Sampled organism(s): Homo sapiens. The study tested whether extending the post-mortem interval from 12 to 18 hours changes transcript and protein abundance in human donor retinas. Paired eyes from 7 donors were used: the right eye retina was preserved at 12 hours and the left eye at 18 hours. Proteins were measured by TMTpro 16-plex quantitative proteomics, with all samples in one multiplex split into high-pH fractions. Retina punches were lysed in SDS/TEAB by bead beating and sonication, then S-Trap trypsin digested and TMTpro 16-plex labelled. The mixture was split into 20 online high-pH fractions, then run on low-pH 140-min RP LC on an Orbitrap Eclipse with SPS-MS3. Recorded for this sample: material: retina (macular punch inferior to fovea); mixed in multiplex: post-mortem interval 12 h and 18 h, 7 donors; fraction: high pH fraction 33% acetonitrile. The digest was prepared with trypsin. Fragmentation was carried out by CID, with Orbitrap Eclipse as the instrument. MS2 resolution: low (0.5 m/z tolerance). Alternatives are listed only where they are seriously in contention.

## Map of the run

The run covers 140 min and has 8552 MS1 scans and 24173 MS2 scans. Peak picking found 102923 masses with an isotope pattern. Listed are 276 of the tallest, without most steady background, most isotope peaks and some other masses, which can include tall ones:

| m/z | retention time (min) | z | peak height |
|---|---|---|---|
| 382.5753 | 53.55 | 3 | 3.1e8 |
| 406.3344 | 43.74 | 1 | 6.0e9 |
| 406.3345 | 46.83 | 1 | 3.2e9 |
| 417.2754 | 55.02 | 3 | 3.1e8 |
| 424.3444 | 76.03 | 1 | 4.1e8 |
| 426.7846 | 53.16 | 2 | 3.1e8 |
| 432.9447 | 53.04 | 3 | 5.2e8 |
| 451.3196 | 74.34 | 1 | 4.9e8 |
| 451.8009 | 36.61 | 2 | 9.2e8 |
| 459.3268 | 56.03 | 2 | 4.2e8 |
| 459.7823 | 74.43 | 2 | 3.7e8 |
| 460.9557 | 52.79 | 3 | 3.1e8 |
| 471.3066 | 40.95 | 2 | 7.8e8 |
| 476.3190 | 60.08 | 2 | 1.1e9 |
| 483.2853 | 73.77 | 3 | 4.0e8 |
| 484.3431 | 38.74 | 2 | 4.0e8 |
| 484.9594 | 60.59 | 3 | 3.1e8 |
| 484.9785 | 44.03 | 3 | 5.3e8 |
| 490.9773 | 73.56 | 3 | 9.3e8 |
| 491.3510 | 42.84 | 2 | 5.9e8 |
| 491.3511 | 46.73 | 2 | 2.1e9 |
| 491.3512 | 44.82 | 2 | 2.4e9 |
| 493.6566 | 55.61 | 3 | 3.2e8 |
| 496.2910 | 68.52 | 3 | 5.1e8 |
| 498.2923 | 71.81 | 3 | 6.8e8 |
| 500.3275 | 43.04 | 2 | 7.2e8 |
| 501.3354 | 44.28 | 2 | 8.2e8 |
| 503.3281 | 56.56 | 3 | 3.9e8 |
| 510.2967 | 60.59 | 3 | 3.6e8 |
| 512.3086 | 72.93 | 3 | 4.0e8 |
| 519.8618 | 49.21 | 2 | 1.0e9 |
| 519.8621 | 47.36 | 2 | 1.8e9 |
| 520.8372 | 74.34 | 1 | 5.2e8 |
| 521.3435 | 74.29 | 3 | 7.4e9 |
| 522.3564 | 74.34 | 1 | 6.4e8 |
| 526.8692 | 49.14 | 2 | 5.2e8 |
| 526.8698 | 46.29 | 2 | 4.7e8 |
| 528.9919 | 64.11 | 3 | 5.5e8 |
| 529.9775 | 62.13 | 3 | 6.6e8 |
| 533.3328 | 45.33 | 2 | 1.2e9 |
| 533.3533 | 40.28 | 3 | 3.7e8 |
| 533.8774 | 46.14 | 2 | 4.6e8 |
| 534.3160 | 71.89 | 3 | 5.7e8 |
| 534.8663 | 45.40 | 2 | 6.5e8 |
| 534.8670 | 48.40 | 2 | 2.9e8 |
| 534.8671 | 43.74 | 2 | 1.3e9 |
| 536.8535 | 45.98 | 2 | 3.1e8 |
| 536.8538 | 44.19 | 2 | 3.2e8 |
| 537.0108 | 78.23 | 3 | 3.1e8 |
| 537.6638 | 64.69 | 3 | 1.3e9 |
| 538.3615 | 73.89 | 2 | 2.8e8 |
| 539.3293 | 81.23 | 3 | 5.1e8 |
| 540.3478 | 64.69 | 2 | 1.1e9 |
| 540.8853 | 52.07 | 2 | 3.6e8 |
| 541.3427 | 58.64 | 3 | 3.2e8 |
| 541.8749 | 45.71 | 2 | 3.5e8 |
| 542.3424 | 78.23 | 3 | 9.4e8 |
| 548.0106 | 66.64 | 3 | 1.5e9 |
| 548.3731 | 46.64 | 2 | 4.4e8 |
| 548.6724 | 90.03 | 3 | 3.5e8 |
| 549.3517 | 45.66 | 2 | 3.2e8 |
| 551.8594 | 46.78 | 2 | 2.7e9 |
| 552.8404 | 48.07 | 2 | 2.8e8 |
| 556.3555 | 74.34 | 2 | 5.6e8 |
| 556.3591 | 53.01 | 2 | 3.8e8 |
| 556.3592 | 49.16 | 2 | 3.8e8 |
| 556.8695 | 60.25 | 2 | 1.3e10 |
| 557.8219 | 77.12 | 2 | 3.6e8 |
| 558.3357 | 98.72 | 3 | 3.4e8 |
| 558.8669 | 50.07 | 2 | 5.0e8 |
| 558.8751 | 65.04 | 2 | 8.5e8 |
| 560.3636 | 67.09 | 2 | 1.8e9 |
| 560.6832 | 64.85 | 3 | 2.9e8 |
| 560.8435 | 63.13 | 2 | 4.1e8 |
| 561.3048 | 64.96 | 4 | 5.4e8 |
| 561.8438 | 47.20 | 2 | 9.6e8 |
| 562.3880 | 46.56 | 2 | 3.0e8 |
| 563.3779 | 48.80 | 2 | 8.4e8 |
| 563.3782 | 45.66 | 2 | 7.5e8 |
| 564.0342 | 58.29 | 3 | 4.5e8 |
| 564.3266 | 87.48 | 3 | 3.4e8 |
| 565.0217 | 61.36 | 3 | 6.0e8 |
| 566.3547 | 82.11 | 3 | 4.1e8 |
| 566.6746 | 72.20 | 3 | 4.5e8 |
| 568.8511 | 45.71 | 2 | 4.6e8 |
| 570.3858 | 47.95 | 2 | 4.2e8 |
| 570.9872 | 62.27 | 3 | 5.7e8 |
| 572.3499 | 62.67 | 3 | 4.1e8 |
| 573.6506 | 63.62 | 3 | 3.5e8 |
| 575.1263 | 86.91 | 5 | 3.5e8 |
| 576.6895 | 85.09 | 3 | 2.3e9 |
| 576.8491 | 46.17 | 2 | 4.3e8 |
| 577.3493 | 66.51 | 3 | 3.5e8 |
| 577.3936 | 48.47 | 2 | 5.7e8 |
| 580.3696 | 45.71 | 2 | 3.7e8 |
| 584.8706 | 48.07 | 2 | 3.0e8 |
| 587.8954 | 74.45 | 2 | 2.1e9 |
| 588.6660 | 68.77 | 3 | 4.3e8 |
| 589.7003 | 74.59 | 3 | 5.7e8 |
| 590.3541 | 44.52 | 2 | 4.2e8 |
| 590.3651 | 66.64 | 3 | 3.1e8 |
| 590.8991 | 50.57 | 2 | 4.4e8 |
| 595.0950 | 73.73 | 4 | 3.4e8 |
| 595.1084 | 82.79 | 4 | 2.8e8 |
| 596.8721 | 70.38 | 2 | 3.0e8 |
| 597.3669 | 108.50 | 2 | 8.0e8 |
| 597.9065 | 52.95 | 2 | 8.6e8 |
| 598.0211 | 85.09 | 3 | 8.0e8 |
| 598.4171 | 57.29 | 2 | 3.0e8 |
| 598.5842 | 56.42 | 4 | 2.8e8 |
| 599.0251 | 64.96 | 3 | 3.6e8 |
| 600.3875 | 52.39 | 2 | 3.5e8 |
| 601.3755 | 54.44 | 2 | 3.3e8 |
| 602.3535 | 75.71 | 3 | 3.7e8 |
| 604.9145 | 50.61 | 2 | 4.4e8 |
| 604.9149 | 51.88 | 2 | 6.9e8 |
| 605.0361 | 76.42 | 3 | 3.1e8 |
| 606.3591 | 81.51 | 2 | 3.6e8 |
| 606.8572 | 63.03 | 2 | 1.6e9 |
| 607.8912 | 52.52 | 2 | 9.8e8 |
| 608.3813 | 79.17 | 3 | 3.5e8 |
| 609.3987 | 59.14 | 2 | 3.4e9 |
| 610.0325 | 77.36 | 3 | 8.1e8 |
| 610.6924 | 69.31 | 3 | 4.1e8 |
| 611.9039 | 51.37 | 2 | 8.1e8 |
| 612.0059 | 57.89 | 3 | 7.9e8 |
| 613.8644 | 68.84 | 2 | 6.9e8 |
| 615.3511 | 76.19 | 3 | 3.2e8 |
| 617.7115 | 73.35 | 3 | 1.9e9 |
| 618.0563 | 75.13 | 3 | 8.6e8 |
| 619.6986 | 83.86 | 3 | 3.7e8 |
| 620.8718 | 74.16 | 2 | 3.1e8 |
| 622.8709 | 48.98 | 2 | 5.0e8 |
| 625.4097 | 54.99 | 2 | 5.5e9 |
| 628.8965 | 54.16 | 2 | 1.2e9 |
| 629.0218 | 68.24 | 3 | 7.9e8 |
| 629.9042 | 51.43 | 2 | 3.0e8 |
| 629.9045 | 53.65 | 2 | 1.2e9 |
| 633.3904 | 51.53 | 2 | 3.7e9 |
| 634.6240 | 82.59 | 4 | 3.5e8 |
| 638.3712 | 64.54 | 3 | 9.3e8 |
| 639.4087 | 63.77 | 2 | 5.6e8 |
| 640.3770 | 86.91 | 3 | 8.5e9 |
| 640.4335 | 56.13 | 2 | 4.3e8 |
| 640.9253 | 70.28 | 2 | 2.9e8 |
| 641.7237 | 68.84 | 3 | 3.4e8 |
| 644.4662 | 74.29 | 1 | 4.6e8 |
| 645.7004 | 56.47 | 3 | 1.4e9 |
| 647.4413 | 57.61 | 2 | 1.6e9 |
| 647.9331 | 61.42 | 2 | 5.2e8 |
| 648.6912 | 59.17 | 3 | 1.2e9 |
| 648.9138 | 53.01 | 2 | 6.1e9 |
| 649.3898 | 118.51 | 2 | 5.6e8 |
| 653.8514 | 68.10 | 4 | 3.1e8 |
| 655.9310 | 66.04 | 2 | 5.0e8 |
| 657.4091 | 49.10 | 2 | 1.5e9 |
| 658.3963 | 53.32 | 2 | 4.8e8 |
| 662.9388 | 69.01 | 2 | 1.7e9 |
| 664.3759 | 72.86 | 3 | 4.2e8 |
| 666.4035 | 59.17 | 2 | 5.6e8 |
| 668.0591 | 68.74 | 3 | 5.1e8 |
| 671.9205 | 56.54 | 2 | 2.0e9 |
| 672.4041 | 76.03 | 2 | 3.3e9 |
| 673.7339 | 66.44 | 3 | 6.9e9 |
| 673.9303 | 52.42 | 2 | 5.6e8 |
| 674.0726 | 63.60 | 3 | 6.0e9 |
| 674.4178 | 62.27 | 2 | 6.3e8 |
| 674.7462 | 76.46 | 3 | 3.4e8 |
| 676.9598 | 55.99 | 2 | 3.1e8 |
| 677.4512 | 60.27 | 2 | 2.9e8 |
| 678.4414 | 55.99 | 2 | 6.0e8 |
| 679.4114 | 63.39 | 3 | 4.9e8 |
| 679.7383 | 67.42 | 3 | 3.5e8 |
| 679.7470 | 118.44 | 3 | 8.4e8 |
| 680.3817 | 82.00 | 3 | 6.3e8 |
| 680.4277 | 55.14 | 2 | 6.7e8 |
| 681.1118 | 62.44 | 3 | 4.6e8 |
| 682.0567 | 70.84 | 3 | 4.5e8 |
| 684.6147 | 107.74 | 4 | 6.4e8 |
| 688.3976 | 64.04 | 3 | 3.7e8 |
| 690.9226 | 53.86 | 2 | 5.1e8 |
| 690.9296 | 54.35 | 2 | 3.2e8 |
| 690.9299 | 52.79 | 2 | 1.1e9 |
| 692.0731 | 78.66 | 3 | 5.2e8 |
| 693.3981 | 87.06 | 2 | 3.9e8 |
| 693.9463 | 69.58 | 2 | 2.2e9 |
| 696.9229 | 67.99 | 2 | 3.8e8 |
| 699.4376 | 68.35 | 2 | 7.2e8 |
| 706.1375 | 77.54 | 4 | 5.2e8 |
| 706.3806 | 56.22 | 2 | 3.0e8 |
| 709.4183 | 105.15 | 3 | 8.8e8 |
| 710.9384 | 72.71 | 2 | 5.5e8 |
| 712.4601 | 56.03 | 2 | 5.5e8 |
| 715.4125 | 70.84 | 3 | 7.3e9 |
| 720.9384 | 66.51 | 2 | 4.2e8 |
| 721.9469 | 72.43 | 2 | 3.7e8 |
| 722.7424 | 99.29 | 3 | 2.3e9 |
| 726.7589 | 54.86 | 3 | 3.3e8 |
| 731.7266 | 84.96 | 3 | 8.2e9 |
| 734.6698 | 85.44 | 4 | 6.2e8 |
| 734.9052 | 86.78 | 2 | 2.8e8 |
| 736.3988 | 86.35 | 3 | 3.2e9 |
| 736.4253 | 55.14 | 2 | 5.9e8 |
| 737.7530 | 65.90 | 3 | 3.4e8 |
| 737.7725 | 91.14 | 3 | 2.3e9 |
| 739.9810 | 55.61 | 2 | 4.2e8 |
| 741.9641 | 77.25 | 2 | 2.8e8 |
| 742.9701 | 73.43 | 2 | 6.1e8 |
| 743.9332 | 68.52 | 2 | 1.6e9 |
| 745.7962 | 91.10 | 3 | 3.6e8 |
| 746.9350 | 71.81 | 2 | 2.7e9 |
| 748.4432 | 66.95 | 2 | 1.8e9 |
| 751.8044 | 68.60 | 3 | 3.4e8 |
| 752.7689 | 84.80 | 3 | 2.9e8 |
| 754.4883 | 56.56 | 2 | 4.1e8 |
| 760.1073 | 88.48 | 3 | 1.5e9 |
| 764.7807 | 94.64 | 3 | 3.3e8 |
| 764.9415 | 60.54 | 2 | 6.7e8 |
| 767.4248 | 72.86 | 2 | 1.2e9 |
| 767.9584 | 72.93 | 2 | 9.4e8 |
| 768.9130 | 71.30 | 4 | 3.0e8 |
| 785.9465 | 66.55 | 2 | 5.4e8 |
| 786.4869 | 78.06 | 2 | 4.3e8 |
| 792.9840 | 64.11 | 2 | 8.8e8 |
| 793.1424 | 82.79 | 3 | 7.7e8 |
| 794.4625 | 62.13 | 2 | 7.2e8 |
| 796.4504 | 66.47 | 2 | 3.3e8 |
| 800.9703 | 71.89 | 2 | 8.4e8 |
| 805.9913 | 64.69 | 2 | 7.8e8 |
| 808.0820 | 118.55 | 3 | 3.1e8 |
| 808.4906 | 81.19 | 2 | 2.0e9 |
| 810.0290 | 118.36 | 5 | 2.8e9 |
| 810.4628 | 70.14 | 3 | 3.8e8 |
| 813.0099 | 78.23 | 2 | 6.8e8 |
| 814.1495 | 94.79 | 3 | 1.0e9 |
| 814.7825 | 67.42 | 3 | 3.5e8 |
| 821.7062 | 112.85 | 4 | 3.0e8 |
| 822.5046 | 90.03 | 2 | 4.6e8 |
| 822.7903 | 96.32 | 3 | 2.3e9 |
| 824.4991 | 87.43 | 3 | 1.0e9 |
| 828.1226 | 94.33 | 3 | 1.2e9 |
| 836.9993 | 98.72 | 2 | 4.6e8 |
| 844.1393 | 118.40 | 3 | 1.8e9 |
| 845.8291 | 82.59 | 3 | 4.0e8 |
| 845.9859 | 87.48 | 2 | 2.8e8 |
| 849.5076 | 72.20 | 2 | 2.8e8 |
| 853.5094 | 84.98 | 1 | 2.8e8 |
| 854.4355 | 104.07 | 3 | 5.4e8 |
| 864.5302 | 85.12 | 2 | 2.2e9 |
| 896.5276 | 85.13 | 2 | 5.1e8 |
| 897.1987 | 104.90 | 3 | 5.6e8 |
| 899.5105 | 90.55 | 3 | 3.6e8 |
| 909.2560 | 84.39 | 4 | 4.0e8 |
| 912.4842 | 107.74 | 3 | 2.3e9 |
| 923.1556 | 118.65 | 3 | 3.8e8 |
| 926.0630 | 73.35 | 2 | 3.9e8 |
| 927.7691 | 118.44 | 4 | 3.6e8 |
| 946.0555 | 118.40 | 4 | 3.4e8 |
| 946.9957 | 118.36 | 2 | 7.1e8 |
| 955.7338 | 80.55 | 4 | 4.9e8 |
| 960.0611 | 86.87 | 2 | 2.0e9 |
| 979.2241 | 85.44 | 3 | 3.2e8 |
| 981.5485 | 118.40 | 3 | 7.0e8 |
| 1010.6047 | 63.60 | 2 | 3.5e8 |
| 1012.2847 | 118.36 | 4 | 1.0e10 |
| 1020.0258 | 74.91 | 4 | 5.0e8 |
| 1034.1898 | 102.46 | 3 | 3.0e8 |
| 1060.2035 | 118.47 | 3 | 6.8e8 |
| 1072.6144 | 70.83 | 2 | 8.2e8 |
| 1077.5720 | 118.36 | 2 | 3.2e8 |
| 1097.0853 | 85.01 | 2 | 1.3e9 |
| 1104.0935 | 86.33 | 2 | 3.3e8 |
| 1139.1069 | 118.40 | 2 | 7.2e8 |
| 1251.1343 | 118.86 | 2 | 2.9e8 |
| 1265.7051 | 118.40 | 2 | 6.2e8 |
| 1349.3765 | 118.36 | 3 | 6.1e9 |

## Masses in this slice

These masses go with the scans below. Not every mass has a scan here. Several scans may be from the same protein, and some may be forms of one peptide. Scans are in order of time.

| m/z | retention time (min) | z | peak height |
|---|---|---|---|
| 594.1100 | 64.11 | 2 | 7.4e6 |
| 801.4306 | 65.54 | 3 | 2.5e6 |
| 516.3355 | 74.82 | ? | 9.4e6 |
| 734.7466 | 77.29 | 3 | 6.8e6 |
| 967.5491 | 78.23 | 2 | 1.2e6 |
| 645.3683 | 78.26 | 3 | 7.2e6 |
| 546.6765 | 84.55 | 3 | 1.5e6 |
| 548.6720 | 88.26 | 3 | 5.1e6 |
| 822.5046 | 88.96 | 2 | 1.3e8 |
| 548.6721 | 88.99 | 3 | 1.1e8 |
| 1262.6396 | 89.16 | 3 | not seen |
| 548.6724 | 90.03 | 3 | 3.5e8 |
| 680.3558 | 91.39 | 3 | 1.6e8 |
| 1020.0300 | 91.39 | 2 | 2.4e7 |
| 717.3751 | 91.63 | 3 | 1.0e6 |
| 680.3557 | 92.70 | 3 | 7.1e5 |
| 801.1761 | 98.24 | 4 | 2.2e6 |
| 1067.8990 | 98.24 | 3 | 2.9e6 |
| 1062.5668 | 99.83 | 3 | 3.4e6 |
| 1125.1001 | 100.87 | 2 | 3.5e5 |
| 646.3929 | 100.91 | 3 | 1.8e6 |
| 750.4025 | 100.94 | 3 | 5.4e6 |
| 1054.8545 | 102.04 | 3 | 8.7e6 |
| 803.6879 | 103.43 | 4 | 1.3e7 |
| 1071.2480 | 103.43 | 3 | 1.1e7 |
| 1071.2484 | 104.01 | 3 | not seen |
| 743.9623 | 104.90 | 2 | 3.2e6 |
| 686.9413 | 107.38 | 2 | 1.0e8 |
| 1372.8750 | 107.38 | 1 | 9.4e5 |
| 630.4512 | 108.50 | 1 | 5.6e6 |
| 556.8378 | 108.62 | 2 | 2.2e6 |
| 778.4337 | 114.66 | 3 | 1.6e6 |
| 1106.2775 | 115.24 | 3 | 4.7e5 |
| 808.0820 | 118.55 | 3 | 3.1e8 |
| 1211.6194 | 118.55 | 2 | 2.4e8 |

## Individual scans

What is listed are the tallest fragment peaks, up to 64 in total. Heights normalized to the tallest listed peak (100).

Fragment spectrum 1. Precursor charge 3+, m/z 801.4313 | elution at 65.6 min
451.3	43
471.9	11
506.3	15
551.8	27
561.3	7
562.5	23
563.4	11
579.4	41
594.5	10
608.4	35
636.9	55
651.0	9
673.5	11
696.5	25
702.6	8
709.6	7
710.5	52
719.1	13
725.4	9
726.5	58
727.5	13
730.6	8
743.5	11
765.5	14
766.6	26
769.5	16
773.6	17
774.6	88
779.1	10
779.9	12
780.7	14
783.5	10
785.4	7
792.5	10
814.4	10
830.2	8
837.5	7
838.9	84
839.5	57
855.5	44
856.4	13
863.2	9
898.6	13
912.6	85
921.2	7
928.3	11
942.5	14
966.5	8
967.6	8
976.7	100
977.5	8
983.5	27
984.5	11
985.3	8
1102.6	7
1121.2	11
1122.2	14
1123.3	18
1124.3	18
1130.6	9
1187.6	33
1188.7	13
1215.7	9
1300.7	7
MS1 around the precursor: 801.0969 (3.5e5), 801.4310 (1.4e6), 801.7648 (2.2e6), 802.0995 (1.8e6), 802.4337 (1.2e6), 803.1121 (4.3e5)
ID: [+304.2071]-SHTLAQC[+57.0215]LGFQEFQK[+304.2071] - secure
From: Spectrin beta chain, erythrocytic (SPTB, P11277)
Assignments:
451.3: y1
471.9: b6++
551.8: b7++
561.3: y2-H2O
579.4: y2
594.5: y7++
608.4: b8++
636.9: b9++
651.0: y8++
710.5: b10++
725.4: b4-H2O
726.5: y3
727.5: y3 isotope
743.5: b4
765.5: b11-H2O++
774.6: b11++
814.4: b5
837.5: y4-H2O
838.9: b12++
855.5: y4
856.4: y4 isotope
912.6: b13++
942.5: b6
976.7: b14++
983.5: y5
984.5: y5 isotope
1102.6: b7
1130.6: y6
1187.6: y7
1188.7: y7 isotope
1215.7: b8
1300.7: y8

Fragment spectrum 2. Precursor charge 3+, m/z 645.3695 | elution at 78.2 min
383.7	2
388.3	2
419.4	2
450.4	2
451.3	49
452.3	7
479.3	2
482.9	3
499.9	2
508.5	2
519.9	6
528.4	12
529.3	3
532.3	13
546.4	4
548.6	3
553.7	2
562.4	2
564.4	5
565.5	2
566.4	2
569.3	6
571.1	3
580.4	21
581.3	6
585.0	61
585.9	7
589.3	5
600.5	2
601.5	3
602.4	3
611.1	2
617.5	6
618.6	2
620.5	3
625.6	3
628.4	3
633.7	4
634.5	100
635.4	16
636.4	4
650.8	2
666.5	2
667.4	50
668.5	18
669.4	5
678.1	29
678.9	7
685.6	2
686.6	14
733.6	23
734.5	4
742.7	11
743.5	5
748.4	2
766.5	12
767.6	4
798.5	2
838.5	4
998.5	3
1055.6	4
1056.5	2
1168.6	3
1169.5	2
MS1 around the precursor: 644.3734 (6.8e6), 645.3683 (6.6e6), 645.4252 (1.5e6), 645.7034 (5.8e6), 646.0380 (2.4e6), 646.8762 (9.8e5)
ID: [+304.2071]-SLGYLC[+57.0215]GLVSEK[+304.2071] - secure
From: Trafficking protein particle complex subunit 10 (TRAPPC10, P48553)
Assignments:
451.3: y1
452.3: y1 isotope
528.4: b7++
580.4: y2
581.3: y2 isotope
585.0: b8++
634.5: b9++
667.4: y3
668.5: y3 isotope
678.1: b10++ or y9-H2O++
733.6: b11-H2O++
742.7: b11++
766.5: y4
767.6: y4 isotope
838.5: b5
998.5: b6
1055.6: b7
1056.5: b7 isotope
1168.6: b8
1169.5: b8 isotope

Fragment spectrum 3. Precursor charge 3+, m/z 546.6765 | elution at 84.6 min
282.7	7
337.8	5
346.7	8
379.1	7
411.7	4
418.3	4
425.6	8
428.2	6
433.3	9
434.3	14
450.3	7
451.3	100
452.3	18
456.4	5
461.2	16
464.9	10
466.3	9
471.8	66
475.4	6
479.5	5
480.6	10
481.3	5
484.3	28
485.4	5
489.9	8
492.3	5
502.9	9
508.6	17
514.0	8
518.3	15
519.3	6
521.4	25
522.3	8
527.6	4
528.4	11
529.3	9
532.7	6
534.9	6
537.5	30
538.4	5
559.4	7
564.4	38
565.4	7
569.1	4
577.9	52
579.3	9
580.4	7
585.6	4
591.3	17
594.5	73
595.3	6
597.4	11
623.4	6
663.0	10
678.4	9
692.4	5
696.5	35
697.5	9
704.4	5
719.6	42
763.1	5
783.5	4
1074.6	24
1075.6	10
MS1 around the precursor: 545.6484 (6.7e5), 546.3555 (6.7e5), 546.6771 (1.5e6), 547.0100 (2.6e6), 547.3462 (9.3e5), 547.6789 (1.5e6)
ID: TVLGILVSYQIK[+304.2071] - secure
From: S-arrestin (SAG, P10523)
Assignments:
282.7: y2++
346.7: y3++
428.2: y4++
433.3: y1-H2O
434.3: y1-NH3
451.3: y1
452.3: y1 isotope
464.9: b9-H2O++
466.3: b5-H2O
471.8: y5++
484.3: b5
485.4: b5 isotope
521.4: y6++
564.4: y2
565.4: y2 isotope
577.9: y7++
594.5: b11++
597.4: b6
663.0: y9++
678.4: b7-H2O
692.4: y3
696.5: b7
697.5: b7 isotope
719.6: y10++
783.5: b8
1074.6: b10
1075.6: b10 isotope

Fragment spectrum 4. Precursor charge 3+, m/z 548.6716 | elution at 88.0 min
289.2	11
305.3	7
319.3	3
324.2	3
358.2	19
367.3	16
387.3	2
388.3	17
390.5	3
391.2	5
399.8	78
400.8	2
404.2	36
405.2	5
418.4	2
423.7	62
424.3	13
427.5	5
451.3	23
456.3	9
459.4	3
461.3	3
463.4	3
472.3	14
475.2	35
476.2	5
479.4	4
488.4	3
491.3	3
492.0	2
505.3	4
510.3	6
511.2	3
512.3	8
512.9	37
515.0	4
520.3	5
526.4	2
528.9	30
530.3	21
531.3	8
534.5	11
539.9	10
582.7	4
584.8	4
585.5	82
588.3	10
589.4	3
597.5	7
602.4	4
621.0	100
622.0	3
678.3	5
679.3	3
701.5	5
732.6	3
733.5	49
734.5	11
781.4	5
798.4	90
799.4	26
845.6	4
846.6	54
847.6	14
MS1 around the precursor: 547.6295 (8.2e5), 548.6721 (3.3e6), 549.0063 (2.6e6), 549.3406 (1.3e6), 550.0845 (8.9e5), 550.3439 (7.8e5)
ID: [+304.2071]-TLTLLPLLAN[+0.9840]NR - favoured or [+304.2071]-TLTLLPLLANN[+0.9840]R - outside chance
From: S-arrestin (SAG, P10523)
Assignments, assuming the first:
289.2: y2
367.3: b4++
399.8: y7++
404.2: y3
405.2: y3 isotope
456.3: y8++
472.3: b6++
475.2: y4
476.2: y4 isotope
512.9: y9++
528.9: b7++
585.5: b8++
588.3: y5
589.4: y5 isotope
621.0: b9++
701.5: y6
733.5: b4
734.5: b4 isotope
798.4: y7
799.4: y7 isotope
846.6: b5
847.6: b5 isotope

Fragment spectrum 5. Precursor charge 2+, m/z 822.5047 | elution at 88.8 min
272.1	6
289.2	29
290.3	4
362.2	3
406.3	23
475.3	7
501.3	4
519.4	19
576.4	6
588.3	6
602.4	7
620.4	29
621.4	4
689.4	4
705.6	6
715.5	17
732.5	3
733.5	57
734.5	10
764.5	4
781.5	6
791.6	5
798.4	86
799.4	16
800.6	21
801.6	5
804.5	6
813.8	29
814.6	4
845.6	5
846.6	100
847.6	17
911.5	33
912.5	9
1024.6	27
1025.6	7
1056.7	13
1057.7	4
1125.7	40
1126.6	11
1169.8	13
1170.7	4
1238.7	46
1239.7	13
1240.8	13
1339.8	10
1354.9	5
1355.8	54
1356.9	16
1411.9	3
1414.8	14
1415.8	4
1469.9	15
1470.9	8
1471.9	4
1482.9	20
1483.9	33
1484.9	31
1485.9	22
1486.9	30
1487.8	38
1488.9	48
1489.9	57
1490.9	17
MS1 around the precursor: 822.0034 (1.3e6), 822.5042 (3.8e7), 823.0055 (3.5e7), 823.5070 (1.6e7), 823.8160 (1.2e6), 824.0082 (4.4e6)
ID: [+304.2071]-TLTLLPLLAN[+0.9840]NR - probable or [+304.2071]-TLTLLPLLANN[+0.9840]R - outside chance
From: S-arrestin (SAG, P10523)
Assignments, assuming the first:
272.1: y2-NH3
289.2: y2
406.3: b1
475.3: y4
501.3: b2-H2O
519.4: b2
588.3: y5
602.4: b3-H2O
620.4: b3
621.4: b3 isotope
705.6: a4
715.5: b4-H2O
733.5: b4
734.5: b4 isotope
781.5: y7-NH3
798.4: y7
799.4: y7 isotope
813.8: p-H2O++
846.6: b5
847.6: b5 isotope
911.5: y8
912.5: y8 isotope
1024.6: y9
1025.6: y9 isotope
1056.7: b7
1057.7: b7 isotope
1125.7: y10
1126.6: y10 isotope
1169.8: b8
1170.7: b8 isotope
1238.7: y11
1239.7: y11 isotope
1240.8: b9
1355.8: b10
1356.9: b10 isotope
1469.9: b11
1470.9: b11 isotope

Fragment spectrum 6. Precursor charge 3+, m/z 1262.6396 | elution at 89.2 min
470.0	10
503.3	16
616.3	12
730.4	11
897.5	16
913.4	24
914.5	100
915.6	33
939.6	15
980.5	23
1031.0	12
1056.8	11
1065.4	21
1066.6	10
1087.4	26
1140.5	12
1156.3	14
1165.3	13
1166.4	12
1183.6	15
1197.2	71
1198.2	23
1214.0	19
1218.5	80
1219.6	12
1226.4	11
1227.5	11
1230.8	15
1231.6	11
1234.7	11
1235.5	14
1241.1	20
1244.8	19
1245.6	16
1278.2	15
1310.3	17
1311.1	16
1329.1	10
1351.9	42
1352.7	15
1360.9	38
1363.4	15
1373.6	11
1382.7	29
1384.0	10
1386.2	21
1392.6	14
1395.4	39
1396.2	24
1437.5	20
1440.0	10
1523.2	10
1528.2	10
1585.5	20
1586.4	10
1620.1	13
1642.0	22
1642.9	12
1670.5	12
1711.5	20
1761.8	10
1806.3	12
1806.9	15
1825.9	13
ID: unidentified

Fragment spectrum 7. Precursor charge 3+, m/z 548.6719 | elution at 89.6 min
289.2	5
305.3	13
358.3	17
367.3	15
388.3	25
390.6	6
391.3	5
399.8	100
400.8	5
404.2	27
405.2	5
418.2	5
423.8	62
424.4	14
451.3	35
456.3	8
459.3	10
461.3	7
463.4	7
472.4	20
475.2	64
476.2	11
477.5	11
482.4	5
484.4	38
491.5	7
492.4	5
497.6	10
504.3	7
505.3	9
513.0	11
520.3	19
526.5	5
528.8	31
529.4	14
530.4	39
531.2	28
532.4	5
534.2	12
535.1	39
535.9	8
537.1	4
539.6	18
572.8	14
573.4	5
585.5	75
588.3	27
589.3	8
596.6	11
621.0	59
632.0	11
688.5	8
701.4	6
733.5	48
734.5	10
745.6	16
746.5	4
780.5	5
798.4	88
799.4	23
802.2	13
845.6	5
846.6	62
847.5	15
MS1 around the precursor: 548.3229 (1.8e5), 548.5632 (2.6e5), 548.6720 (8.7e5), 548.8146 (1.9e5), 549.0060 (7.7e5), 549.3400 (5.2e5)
Same neutral mass as scan 5, in a different charge state. A modification may sit on another residue here, which would move the fragments between the two sites. Shared peaks include that scan's b4, b5, y4, y5 and y7.
ID: [+304.2071]-TLTLLPLLANN[+0.9840]R - uncertain or [+304.2071]-TLTLLPLLAN[+0.9840]NR - uncertain
From: S-arrestin (SAG, P10523)
Assignments, assuming the first:
399.8: y7++
404.2: y3
405.2: y3 isotope
456.3: y8++
463.4: b6-H2O++
472.4: b6++
475.2: y4
476.2: y4 isotope
513.0: y9++
528.8: b7++
585.5: b8++
588.3: y5
589.3: y5 isotope
621.0: b9++
701.4: y6
733.5: b4
734.5: b4 isotope
798.4: y7
799.4: y7 isotope
846.6: b5
847.5: b5 isotope

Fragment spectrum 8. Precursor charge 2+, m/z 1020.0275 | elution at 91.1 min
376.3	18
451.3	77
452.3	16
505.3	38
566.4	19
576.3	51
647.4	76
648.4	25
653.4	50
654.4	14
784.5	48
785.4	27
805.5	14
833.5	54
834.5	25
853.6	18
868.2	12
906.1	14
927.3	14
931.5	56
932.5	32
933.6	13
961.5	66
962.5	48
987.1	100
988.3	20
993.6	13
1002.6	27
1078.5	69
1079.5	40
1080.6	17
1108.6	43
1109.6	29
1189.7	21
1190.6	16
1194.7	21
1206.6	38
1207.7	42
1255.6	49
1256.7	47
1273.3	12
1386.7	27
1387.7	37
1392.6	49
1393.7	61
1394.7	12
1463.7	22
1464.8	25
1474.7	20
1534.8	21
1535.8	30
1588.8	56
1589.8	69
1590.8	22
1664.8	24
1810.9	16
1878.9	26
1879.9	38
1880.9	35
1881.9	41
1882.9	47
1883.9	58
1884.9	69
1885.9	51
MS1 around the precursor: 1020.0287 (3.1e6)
ID: [+304.2071]-AEAAWQFFMSDK[+304.2071] - secure
From: S-arrestin (SAG, P10523)
Assignments:
376.3: b1
451.3: y1
452.3: y1 isotope
505.3: b2
566.4: y2
576.3: b3
647.4: b4
648.4: b4 isotope
653.4: y3
654.4: y3 isotope
784.5: y4
785.4: y4 isotope
805.5: a5
833.5: b5
834.5: b5 isotope
931.5: y5
932.5: y5 isotope
961.5: b6
962.5: b6 isotope
1078.5: y6
1079.5: y6 isotope
1108.6: b7
1109.6: b7 isotope
1189.7: y7-NH3
1190.6: y7-NH3 isotope
1206.6: y7
1255.6: b8
1256.7: b8 isotope
1386.7: b9
1392.6: y8
1463.7: y9
1464.8: y9 isotope
1534.8: y10
1588.8: b11

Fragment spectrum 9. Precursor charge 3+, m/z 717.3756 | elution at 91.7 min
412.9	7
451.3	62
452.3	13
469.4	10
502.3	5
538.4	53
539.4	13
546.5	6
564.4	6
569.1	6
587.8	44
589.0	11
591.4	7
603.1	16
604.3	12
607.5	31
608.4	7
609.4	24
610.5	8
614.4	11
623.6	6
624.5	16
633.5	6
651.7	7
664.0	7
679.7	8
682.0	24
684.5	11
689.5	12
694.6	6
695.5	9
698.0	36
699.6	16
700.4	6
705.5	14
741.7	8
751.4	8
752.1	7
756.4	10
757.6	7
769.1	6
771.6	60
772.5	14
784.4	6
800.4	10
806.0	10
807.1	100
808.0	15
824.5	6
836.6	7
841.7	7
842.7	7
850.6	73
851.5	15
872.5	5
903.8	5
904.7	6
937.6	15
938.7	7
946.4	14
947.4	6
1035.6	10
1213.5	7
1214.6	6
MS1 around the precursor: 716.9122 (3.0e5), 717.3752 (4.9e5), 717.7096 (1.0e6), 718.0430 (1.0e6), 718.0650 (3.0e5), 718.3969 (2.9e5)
ID: [+304.2071]-FFC[+57.0215]LYTEEFASK[+304.2071] - probable
From: Putative pre-mRNA-splicing factor ATP-dependent RNA helicase DHX32 (DHX32, Q7L7V1)
Assignments:
451.3: y1
538.4: y2
539.4: y2 isotope
569.1: b6++
591.4: y3-H2O
609.4: y3
610.5: y3 isotope
624.5: b7-H2O++
633.5: b7++
698.0: b8++
756.4: y4
771.6: b9++
807.1: b10++
850.6: b11++
872.5: b4
1035.6: b5

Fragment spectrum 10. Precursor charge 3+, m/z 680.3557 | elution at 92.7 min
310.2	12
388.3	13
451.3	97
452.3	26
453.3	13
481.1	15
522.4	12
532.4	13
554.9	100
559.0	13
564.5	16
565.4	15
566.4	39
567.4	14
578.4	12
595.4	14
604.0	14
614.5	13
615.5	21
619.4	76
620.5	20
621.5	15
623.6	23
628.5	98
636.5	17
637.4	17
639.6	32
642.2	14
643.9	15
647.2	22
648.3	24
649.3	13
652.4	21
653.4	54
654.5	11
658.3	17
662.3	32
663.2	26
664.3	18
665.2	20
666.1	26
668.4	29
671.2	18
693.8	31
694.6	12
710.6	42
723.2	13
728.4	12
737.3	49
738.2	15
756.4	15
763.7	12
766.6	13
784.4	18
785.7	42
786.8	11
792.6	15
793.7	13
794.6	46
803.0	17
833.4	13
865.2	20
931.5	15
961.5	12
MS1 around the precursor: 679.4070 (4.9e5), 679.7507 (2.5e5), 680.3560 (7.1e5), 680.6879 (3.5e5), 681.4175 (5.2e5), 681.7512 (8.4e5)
Same neutral mass as scan 8, in a different charge state, but 2 min later. Recurring here: that scan's b4, b5, b6, y1, y2, y3, y4 and y5.
ID: [+304.2071]-AEAAWQFFMSDK[+304.2071] - secure
From: S-arrestin (SAG, P10523)
Assignments:
451.3: y1
452.3: y1 isotope
554.9: b7++
566.4: y2
567.4: y2 isotope
604.0: y7++
628.5: b8++
647.2: b4
653.4: y3
654.5: y3 isotope
693.8: b9++
737.3: b10++
784.4: y4
794.6: b11++
833.4: b5
931.5: y5
961.5: b6

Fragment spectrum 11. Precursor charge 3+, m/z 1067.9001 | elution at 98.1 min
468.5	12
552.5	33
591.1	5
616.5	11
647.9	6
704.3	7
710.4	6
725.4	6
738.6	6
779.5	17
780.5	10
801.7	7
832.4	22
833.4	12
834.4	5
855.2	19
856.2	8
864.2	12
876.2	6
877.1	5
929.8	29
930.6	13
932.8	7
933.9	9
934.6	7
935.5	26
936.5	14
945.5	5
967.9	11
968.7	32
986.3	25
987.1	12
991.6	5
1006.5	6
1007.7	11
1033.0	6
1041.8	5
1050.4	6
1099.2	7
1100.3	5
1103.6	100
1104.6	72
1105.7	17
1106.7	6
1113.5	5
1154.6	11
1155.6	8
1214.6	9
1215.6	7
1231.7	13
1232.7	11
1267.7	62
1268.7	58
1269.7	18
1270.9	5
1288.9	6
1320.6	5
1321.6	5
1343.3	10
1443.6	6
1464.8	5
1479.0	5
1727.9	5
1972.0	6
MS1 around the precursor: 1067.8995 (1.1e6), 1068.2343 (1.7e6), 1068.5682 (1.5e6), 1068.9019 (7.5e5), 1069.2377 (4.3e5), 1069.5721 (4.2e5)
ID: [+304.2071]-LLTFPDYLPC[+57.0215]SVM[+15.9949]LQPAPQDSGK[+304.2071] - probable
From: S-arrestin (SAG, P10523)
Assignments:
468.5: y6++
552.5: y8++
616.5: y9++
710.4: y4
779.5: b4
780.5: b4 isotope
929.8: b13++
935.5: y6
936.5: y6 isotope
967.9: y15++
986.3: b14++
991.6: b6
1006.5: y7
1050.4: b15++
1103.6: y8
1104.6: y8 isotope
1154.6: b7
1155.6: b7 isotope
1214.6: y9-NH3
1215.6: y9-NH3 isotope
1231.7: y9
1232.7: y9 isotope
1267.7: b8
1268.7: b8 isotope

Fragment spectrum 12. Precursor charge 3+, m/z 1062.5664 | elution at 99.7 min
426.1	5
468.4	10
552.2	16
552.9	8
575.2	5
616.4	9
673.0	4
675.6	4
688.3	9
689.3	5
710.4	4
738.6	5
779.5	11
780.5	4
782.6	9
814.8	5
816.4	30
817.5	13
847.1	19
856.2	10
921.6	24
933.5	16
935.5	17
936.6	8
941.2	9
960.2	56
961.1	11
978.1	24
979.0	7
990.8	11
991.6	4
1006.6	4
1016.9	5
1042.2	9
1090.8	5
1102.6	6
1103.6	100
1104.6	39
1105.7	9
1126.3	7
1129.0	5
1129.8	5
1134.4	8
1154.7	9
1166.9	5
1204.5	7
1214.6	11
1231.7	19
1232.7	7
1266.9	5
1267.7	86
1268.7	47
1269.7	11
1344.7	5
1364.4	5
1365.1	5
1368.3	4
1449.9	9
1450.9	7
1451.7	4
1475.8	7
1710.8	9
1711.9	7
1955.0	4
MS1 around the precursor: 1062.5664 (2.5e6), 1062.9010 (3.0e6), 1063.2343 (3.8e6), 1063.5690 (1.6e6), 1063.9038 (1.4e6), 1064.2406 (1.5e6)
Relative to scan 11, this peptide measures about 16.00 Da lighter. Shared peaks include scan 11's y4, y6, y6++, y7, y8, y8++, y9 and y9++. Shifted by that mass, divided by the ion's charge: that scan's b13++ to 921.6, b14++ to 978.1, b15++ to 1042.2, y15++ to 960.2.
ID: [+304.2071]-LLTFPDYLPC[+57.0215]SVMLQPAPQDSGK[+304.2071] - secure
From: S-arrestin (SAG, P10523)
Assignments:
468.4: y6++
552.2: y8++
616.4: y9++
673.0: y10++
710.4: y4
738.6: y11++
779.5: b4
780.5: b4 isotope
847.1: b12-H2O++
856.2: b12++
921.6: b13++
935.5: y6
936.6: y6 isotope
960.2: y15++
978.1: b14++
991.6: b6
1006.6: y7
1042.2: b15++
1090.8: b16++
1103.6: y8
1104.6: y8 isotope
1126.3: b17++
1154.7: b7
1214.6: y9-NH3
1231.7: y9
1232.7: y9 isotope
1267.7: b8
1268.7: b8 isotope
1344.7: y10
1368.3: b22++
1475.8: y11
1710.8: b12
1711.9: b12 isotope
1955.0: b14

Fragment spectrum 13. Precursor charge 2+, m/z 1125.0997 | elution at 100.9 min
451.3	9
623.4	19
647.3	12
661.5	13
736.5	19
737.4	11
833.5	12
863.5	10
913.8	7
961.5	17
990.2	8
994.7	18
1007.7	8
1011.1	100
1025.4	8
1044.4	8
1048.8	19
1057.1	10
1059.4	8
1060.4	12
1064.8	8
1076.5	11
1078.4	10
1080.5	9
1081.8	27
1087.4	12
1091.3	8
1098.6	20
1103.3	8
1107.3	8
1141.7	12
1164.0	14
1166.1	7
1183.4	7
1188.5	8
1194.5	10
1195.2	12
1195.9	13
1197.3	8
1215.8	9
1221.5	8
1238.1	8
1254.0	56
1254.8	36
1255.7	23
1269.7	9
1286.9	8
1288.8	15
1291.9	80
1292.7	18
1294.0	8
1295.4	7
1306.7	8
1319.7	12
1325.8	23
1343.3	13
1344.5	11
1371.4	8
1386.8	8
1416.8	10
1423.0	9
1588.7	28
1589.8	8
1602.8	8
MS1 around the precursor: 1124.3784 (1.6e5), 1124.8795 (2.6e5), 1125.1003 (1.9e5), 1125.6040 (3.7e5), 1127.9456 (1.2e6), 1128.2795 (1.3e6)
Relative to scan 10, this peptide measures about 210.14 Da heavier. The peaks in common include scan 10's b4, b5 and b6. Shifted by that mass: scan 10's y1 to 661.5 (y3 here), y3 to 863.5 (y5 here), y4 to 994.7 (y6 here), y5 to 1141.7 (y7 here).
ID: [+304.2071]-AEAAWQFFMSDK[+304.2071]PL - secure
From: S-arrestin (SAG, P10523)
Assignments:
647.3: b4
661.5: y3
833.5: b5
863.5: y5
961.5: b6
994.7: y6
1011.1: b12++
1141.7: y7
1288.8: y8
1386.8: b9
1416.8: y9
1588.7: b11
1589.8: b11 isotope
1602.8: y10

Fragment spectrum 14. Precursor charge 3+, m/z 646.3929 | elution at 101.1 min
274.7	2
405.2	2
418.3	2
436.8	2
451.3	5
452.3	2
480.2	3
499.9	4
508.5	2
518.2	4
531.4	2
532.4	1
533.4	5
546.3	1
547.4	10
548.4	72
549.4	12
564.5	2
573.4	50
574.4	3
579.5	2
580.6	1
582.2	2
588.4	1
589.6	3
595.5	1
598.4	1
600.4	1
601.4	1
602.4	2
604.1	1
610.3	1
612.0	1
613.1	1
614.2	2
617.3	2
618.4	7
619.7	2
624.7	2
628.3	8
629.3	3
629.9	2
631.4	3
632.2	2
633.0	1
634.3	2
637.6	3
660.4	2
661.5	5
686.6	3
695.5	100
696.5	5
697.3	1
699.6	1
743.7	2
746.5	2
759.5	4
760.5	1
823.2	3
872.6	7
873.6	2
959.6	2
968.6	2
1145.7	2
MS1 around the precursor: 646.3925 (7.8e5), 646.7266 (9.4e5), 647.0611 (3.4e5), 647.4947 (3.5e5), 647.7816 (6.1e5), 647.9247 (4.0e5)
ID: [+304.2071]-LLEVLSGEMLPK[+304.2071] - secure
From: Spectrin beta chain, erythrocytic (SPTB, P11277)
Assignments:
418.3: b1
451.3: y1
499.9: b7-H2O++
533.4: y7++
548.4: y2
549.4: y2 isotope
564.5: b8-H2O++
573.4: b8++
660.4: b3
661.5: y3
695.5: b10++
759.5: b4
760.5: b4 isotope
872.6: b5
873.6: b5 isotope
959.6: b6
1145.7: b8

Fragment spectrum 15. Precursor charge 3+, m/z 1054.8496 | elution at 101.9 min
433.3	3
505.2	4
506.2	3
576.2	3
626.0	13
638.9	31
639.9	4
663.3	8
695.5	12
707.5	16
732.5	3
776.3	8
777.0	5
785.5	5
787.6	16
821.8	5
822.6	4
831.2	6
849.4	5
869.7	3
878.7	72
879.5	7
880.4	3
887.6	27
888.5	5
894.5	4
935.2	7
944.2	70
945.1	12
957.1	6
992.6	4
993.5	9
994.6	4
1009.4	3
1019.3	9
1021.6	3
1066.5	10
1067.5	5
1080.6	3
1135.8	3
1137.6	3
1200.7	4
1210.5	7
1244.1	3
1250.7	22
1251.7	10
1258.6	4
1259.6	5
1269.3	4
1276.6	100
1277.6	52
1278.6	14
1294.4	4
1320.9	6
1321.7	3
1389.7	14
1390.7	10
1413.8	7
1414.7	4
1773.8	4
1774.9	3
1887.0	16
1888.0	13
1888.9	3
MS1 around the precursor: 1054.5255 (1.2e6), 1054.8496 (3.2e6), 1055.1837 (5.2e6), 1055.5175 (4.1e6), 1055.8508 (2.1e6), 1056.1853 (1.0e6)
ID: [+304.2071]-QLGENFSGIYC[+57.0215]SLLPLGC[+57.0215]WSADSQR - secure
From: Acylamino-acid-releasing enzyme (APEH, P13798)
Assignments:
433.3: b1
576.2: y5
626.0: b9++
638.9: y11++
663.3: y6
695.5: y12++
707.5: b10++
732.5: b4
787.6: b11++
831.2: b12++
849.4: y7
878.7: b13-H2O++
887.6: b13++
944.2: b14++
957.1: y16++
992.6: b15++
993.5: b6
994.6: b6 isotope
1009.4: y8
1066.5: y9
1067.5: y9 isotope
1080.6: b7
1137.6: b8
1250.7: b9
1251.7: b9 isotope
1258.6: y11-H2O
1259.6: y11-NH3
1276.6: y11
1277.6: y11 isotope
1389.7: y12
1390.7: y12 isotope
1413.8: b10
1414.7: b10 isotope
1773.8: b13
1774.9: b13 isotope
1887.0: b14
1888.0: b14 isotope

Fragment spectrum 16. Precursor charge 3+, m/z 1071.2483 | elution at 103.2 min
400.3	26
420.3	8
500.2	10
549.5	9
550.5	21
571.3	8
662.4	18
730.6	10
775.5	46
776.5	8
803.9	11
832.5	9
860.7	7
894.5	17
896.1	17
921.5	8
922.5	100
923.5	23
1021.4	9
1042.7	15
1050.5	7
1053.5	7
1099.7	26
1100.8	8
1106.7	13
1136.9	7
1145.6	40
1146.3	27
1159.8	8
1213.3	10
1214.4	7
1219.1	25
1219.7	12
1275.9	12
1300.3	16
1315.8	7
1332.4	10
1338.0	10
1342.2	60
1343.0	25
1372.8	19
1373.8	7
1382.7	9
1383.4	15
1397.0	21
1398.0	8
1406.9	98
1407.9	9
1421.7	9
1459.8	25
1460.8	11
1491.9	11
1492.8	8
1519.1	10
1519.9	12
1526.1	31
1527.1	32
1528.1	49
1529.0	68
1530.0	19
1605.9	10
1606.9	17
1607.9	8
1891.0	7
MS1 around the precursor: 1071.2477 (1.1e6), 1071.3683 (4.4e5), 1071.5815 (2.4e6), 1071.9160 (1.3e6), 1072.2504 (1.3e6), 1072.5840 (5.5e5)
ID: [+304.2071]-DELLFPSWEALFSGSEGPLK[+304.2071]PGAR - secure
From: Collagen alpha-1(XVIII) chain (COL18A1, P39060)
Assignments:
400.3: y4
420.3: b1
550.5: y8++
662.4: b3
730.6: y12++
775.5: b4
776.5: b4 isotope
803.9: y13++
832.5: y5
860.7: y14++
894.5: a5
896.1: y15++
922.5: b5
923.5: b5 isotope
1042.7: y7
1053.5: y17++
1099.7: y8
1100.8: y8 isotope
1106.7: b7
1145.6: y19++
1219.1: y20++
1275.9: y21++
1315.8: y10
1332.4: y22++
1372.8: y11
1373.8: y11 isotope
1397.0: y23++
1406.9: b20++
1421.7: b9
1459.8: y12
1460.8: y12 isotope
1492.8: b10
1519.1: b23++
1605.9: b11
1606.9: y13
1607.9: y13 isotope

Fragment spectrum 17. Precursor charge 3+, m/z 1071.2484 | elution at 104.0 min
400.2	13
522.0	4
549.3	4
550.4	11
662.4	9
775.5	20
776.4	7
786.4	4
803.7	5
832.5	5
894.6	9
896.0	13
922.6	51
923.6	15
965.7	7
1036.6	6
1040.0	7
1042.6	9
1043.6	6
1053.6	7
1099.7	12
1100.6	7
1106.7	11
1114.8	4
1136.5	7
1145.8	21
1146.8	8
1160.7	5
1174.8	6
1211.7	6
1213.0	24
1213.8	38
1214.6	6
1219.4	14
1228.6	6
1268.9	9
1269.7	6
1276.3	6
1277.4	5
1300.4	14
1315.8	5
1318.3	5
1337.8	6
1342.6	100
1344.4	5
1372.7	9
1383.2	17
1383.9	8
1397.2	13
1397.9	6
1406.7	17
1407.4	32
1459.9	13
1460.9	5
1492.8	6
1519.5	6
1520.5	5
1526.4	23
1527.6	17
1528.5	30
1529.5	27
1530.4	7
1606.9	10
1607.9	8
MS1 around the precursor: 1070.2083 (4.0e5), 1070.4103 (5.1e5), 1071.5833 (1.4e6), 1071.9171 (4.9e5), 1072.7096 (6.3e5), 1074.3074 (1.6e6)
Same precursor as scan 16. The peaks in common include scan 16's y11, y12, y13, y15++, y17++, y19++, y20++ and y23++.
ID: [+304.2071]-DELLFPSWEALFSGSEGPLK[+304.2071]PGAR - secure
From: Collagen alpha-1(XVIII) chain (COL18A1, P39060)
Assignments:
400.2: y4
522.0: y7++
549.3: b2
550.4: y8++
662.4: b3
775.5: b4
776.4: b4 isotope
832.5: y5
894.6: a5
896.0: y15++
922.6: b5
923.6: b5 isotope
1042.6: y7
1043.6: y7 isotope
1053.6: y17++
1099.7: y8
1100.6: y8 isotope
1106.7: b7
1145.8: y19++
1211.7: y9-NH3
1219.4: y20++
1315.8: y10
1372.7: y11
1397.2: y23++
1406.7: b20++
1459.9: y12
1460.9: y12 isotope
1492.8: b10
1519.5: b23++
1606.9: y13
1607.9: y13 isotope

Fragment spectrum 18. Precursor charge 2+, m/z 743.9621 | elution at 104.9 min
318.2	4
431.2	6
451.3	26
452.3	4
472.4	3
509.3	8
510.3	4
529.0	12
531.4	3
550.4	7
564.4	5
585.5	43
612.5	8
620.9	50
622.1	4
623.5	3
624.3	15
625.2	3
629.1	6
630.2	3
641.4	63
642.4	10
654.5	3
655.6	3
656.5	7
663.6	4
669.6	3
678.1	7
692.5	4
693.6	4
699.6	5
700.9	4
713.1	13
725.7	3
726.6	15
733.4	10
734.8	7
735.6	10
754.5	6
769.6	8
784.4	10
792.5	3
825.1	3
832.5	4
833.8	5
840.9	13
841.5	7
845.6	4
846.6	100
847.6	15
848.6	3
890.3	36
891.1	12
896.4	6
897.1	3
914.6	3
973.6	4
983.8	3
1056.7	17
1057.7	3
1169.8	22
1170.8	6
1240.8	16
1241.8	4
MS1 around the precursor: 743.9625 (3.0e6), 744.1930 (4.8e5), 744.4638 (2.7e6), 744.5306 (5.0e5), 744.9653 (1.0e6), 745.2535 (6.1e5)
Against scan 5, this peptide measures about 157.09 Da lighter. Shared peaks include scan 5's b4, b5, b7, b8 and b9. Moved by the same mass: scan 5's y4 to 318.2 (y3 here), y5 to 431.2 (y4 here), y7 to 641.4 (y6 here), y8 to 754.5 (y7 here).
ID: [+304.2071]-TLTLLPLLANN - secure
From: S-arrestin (SAG, P10523)
Assignments:
318.2: y3
431.2: y4
624.3: y6-NH3
625.2: y6-NH3 isotope
641.4: y6
642.4: y6 isotope
733.4: b4
754.5: y7
846.6: b5
847.6: b5 isotope
1056.7: b7
1057.7: b7 isotope
1169.8: b8
1170.8: b8 isotope
1240.8: b9
1241.8: b9 isotope

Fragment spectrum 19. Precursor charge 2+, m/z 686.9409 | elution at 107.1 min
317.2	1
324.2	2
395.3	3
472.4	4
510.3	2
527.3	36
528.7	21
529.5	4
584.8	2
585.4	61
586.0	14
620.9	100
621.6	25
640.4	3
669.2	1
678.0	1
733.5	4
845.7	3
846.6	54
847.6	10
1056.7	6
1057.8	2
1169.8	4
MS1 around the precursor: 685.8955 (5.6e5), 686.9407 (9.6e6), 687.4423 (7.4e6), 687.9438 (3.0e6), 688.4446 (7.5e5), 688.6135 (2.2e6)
Against scan 18, the neutral mass is about 114.04 Da lighter. The peaks in common include that scan's b4, b5, b7 and b8. Moved by the same mass: that scan's y4 to 317.2 (y3 here), y6 to 527.3 (y5 here), y7 to 640.4 (y6 here).
ID: [+304.2071]-TLTLLPLLAN - probable
From: S-arrestin (SAG, P10523)
Assignments:
317.2: y3
510.3: y5-NH3
527.3: y5
640.4: y6
733.5: b4
846.6: b5
847.6: b5 isotope
1056.7: b7
1057.8: b7 isotope
1169.8: b8

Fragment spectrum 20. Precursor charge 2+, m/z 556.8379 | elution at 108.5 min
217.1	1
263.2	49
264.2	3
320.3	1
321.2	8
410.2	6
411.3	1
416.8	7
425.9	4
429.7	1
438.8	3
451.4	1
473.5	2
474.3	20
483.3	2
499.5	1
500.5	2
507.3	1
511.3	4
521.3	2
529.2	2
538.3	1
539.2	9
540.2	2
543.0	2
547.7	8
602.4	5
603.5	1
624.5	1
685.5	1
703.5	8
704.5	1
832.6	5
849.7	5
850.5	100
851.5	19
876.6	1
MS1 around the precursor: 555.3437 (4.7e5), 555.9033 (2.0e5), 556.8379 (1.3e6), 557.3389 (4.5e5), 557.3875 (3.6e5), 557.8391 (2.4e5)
ID: [+304.2071]-ALLTFPF - secure
From: Trafficking protein particle complex subunit 10 (TRAPPC10, P48553)
Assignments:
263.2: y2
410.2: y3
411.3: y3 isotope
511.3: y4
547.7: p-H2O++
602.4: b3
603.5: b3 isotope
703.5: b4
704.5: b4 isotope
832.6: b5-H2O
850.5: b5
851.5: b5 isotope

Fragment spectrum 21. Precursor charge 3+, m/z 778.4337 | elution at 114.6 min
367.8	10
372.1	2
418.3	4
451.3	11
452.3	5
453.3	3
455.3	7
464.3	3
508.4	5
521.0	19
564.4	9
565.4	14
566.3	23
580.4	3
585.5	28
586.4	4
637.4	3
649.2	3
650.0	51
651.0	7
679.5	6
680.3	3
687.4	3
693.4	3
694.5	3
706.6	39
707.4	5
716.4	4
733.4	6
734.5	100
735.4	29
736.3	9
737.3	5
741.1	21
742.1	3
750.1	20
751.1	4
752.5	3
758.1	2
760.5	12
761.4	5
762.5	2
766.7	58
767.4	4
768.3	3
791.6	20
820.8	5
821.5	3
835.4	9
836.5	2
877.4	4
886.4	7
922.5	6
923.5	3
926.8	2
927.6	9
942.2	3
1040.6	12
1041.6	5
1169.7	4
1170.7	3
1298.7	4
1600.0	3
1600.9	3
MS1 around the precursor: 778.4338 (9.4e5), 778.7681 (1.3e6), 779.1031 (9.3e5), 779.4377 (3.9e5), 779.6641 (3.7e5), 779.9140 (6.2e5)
ID: [+304.2071]-NFLTFLEELSTPEGK[+304.2071] - secure
From: Protein TASOR (TASOR, Q9UK61)
Assignments:
367.8: y4++
418.3: y5++
451.3: y1
508.4: y2
521.0: b6++
566.3: b2
585.5: b7++
637.4: y3
650.0: b8++
679.5: b3
680.3: b3 isotope
706.6: b9++
716.4: y4-H2O
734.5: y4
735.4: y4 isotope
741.1: b10-H2O++
750.1: b10++
752.5: a4
791.6: b11-H2O++
835.4: y5
836.5: y5 isotope
922.5: y6
923.5: y6 isotope
927.6: b5
942.2: b14++
1040.6: b6
1041.6: b6 isotope
1169.7: b7
1170.7: b7 isotope
1298.7: b8
1600.0: b11
1600.9: b11 isotope

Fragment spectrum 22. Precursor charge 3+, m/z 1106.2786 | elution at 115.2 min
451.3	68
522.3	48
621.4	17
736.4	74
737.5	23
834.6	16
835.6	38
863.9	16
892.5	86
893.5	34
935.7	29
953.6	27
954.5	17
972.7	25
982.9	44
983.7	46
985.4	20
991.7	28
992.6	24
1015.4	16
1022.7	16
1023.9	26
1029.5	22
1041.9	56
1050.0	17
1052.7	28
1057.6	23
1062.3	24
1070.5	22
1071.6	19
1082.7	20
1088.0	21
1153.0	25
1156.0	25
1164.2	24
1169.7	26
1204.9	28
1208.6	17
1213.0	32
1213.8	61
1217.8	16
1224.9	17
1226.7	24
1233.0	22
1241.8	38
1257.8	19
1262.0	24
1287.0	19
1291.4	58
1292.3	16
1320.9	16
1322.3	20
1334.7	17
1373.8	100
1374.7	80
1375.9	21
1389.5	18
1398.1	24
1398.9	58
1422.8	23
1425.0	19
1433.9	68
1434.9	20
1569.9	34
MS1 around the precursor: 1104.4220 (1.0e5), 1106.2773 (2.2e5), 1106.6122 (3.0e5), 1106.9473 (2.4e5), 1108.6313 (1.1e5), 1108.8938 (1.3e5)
ID: [+304.2071]-LDSLTTSFGFPVGAATLVDEVGVDVAK[+304.2071] - secure
From: Trifunctional enzyme subunit alpha, mitochondrial (HADHA, P40939)
Assignments:
451.3: y1
522.3: y2
621.4: y3
736.4: y4
737.5: y4 isotope
834.6: b5
835.6: y5
892.5: y6
893.5: y6 isotope
935.7: b6 or b16++
972.7: y17++
991.7: y7
1022.7: b7
1041.9: b18++
1169.7: b8
1213.0: b21++
1226.7: b9
1241.8: b22++
1291.4: b23++
1334.7: y10
1373.8: b10
1374.7: b10 isotope
1389.5: b25-H2O++
1398.1: b25++
1425.0: b26-H2O++
1433.9: b26++
1569.9: b12

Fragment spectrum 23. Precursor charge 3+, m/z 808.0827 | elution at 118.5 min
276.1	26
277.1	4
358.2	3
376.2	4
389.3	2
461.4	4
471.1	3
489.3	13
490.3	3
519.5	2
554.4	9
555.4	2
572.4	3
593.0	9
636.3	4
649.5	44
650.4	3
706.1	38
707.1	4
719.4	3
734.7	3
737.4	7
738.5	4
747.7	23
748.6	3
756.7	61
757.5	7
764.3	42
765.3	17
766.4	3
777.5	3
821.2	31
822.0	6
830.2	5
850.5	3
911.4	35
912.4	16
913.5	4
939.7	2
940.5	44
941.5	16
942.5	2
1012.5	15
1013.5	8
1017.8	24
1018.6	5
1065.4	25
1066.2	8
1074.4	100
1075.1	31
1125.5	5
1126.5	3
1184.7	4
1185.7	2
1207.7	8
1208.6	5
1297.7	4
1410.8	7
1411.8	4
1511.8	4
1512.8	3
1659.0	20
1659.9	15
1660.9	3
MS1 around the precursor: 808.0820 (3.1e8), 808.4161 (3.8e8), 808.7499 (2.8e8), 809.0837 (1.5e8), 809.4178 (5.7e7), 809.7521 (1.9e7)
ID: [+304.2071]-LGSNTYPFLLTFPDYLPC[+57.0215] - secure
From: S-arrestin (SAG, P10523)
Assignments:
276.1: y2
389.3: y3
554.4: y9-H2O++
593.0: b8++
649.5: b9++
706.1: b10++
747.7: b11-H2O++
756.7: b11++
764.3: y6
765.3: y6 isotope
777.5: b5
821.2: b12-H2O++
830.2: b12++
911.4: y7
912.4: y7 isotope
940.5: b6
941.5: b6 isotope
1012.5: y8
1013.5: y8 isotope
1017.8: b15++
1065.4: b16-H2O++
1074.4: b16++
1125.5: y9
1126.5: y9 isotope
1184.7: b8
1185.7: b8 isotope
1297.7: b9
1410.8: b10
1411.8: b10 isotope
1511.8: b11
1512.8: b11 isotope
1659.0: b12
1659.9: b12 isotope

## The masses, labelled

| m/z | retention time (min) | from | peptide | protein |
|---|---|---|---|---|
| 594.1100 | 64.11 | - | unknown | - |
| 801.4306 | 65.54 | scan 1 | [+304.2071]-SHTLAQC[+57.0215]LGFQEFQK[+304.2071] | SPTB |
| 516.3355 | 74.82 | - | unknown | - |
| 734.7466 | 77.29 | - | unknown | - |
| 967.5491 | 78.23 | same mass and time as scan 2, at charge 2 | [+304.2071]-SLGYLC[+57.0215]GLVSEK[+304.2071] | TRAPPC10 |
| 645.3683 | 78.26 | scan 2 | [+304.2071]-SLGYLC[+57.0215]GLVSEK[+304.2071] | TRAPPC10 |
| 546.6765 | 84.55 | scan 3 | TVLGILVSYQIK[+304.2071] | SAG |
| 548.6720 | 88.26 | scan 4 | [+304.2071]-TLTLLPLLAN[+0.9840]NR (site uncertain) | SAG |
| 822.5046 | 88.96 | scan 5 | [+304.2071]-TLTLLPLLAN[+0.9840]NR (site uncertain) | SAG |
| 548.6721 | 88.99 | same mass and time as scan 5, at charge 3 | [+304.2071]-TLTLLPLLAN[+0.9840]NR (site uncertain) | SAG |
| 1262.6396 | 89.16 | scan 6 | unknown | - |
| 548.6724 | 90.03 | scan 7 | [+304.2071]-TLTLLPLLANN[+0.9840]R (site uncertain) | SAG |
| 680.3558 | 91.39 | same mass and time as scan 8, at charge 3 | [+304.2071]-AEAAWQFFMSDK[+304.2071] | SAG |
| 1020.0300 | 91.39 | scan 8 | [+304.2071]-AEAAWQFFMSDK[+304.2071] | SAG |
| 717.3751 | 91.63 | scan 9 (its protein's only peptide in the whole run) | [+304.2071]-FFC[+57.0215]LYTEEFASK[+304.2071] | DHX32 (rests on one peptide) |
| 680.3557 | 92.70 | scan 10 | [+304.2071]-AEAAWQFFMSDK[+304.2071] | SAG |
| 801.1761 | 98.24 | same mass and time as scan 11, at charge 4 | [+304.2071]-LLTFPDYLPC[+57.0215]SVM[+15.9949]LQPAPQDSGK[+304.2071] | SAG |
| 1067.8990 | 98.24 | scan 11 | [+304.2071]-LLTFPDYLPC[+57.0215]SVM[+15.9949]LQPAPQDSGK[+304.2071] | SAG |
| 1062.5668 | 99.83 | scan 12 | [+304.2071]-LLTFPDYLPC[+57.0215]SVMLQPAPQDSGK[+304.2071] | SAG |
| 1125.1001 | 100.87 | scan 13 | [+304.2071]-AEAAWQFFMSDK[+304.2071]PL | SAG |
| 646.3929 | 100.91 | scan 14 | [+304.2071]-LLEVLSGEMLPK[+304.2071] | SPTB |
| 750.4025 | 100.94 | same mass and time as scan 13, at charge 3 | [+304.2071]-AEAAWQFFMSDK[+304.2071]PL | SAG |
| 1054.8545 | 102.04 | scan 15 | [+304.2071]-QLGENFSGIYC[+57.0215]SLLPLGC[+57.0215]WSADSQR | APEH |
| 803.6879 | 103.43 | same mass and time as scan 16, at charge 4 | [+304.2071]-DELLFPSWEALFSGSEGPLK[+304.2071]PGAR | COL18A1 |
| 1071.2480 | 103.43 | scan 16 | [+304.2071]-DELLFPSWEALFSGSEGPLK[+304.2071]PGAR | COL18A1 |
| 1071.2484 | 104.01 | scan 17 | [+304.2071]-DELLFPSWEALFSGSEGPLK[+304.2071]PGAR | COL18A1 |
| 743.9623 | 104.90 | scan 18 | [+304.2071]-TLTLLPLLANN | SAG |
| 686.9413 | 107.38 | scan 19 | [+304.2071]-TLTLLPLLAN | SAG |
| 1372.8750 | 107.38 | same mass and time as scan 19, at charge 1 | [+304.2071]-TLTLLPLLAN | SAG |
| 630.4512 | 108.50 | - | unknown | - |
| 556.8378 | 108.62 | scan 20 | [+304.2071]-ALLTFPF | TRAPPC10 |
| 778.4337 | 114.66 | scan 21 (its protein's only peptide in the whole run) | [+304.2071]-NFLTFLEELSTPEGK[+304.2071] | TASOR (rests on one peptide) |
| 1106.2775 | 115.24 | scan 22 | [+304.2071]-LDSLTTSFGFPVGAATLVDEVGVDVAK[+304.2071] | HADHA |
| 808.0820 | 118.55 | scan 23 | [+304.2071]-LGSNTYPFLLTFPDYLPC[+57.0215] | SAG |
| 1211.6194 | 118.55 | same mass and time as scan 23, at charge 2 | [+304.2071]-LGSNTYPFLLTFPDYLPC[+57.0215] | SAG |

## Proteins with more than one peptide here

- Scans 1 and 14: 2 peptides of Spectrin beta chain, erythrocytic (SPTB, P11277). These scans cover residues 91-102 and 1161-1175 of its 2137 residues.
- Scans 2 and 20: 2 peptides of Trafficking protein particle complex subunit 10 (TRAPPC10, P48553). These scans cover residues 80-86 and 398-409 of its 1259 residues.
- Scans 3, 4, 5, 7, 8, 10, 11, 12, 13, 18, 19 and 23: 8 peptides of S-arrestin (SAG, P10523). These scans cover residues 115-145, 194-207, 281-292 and 323-334 of its 405 residues.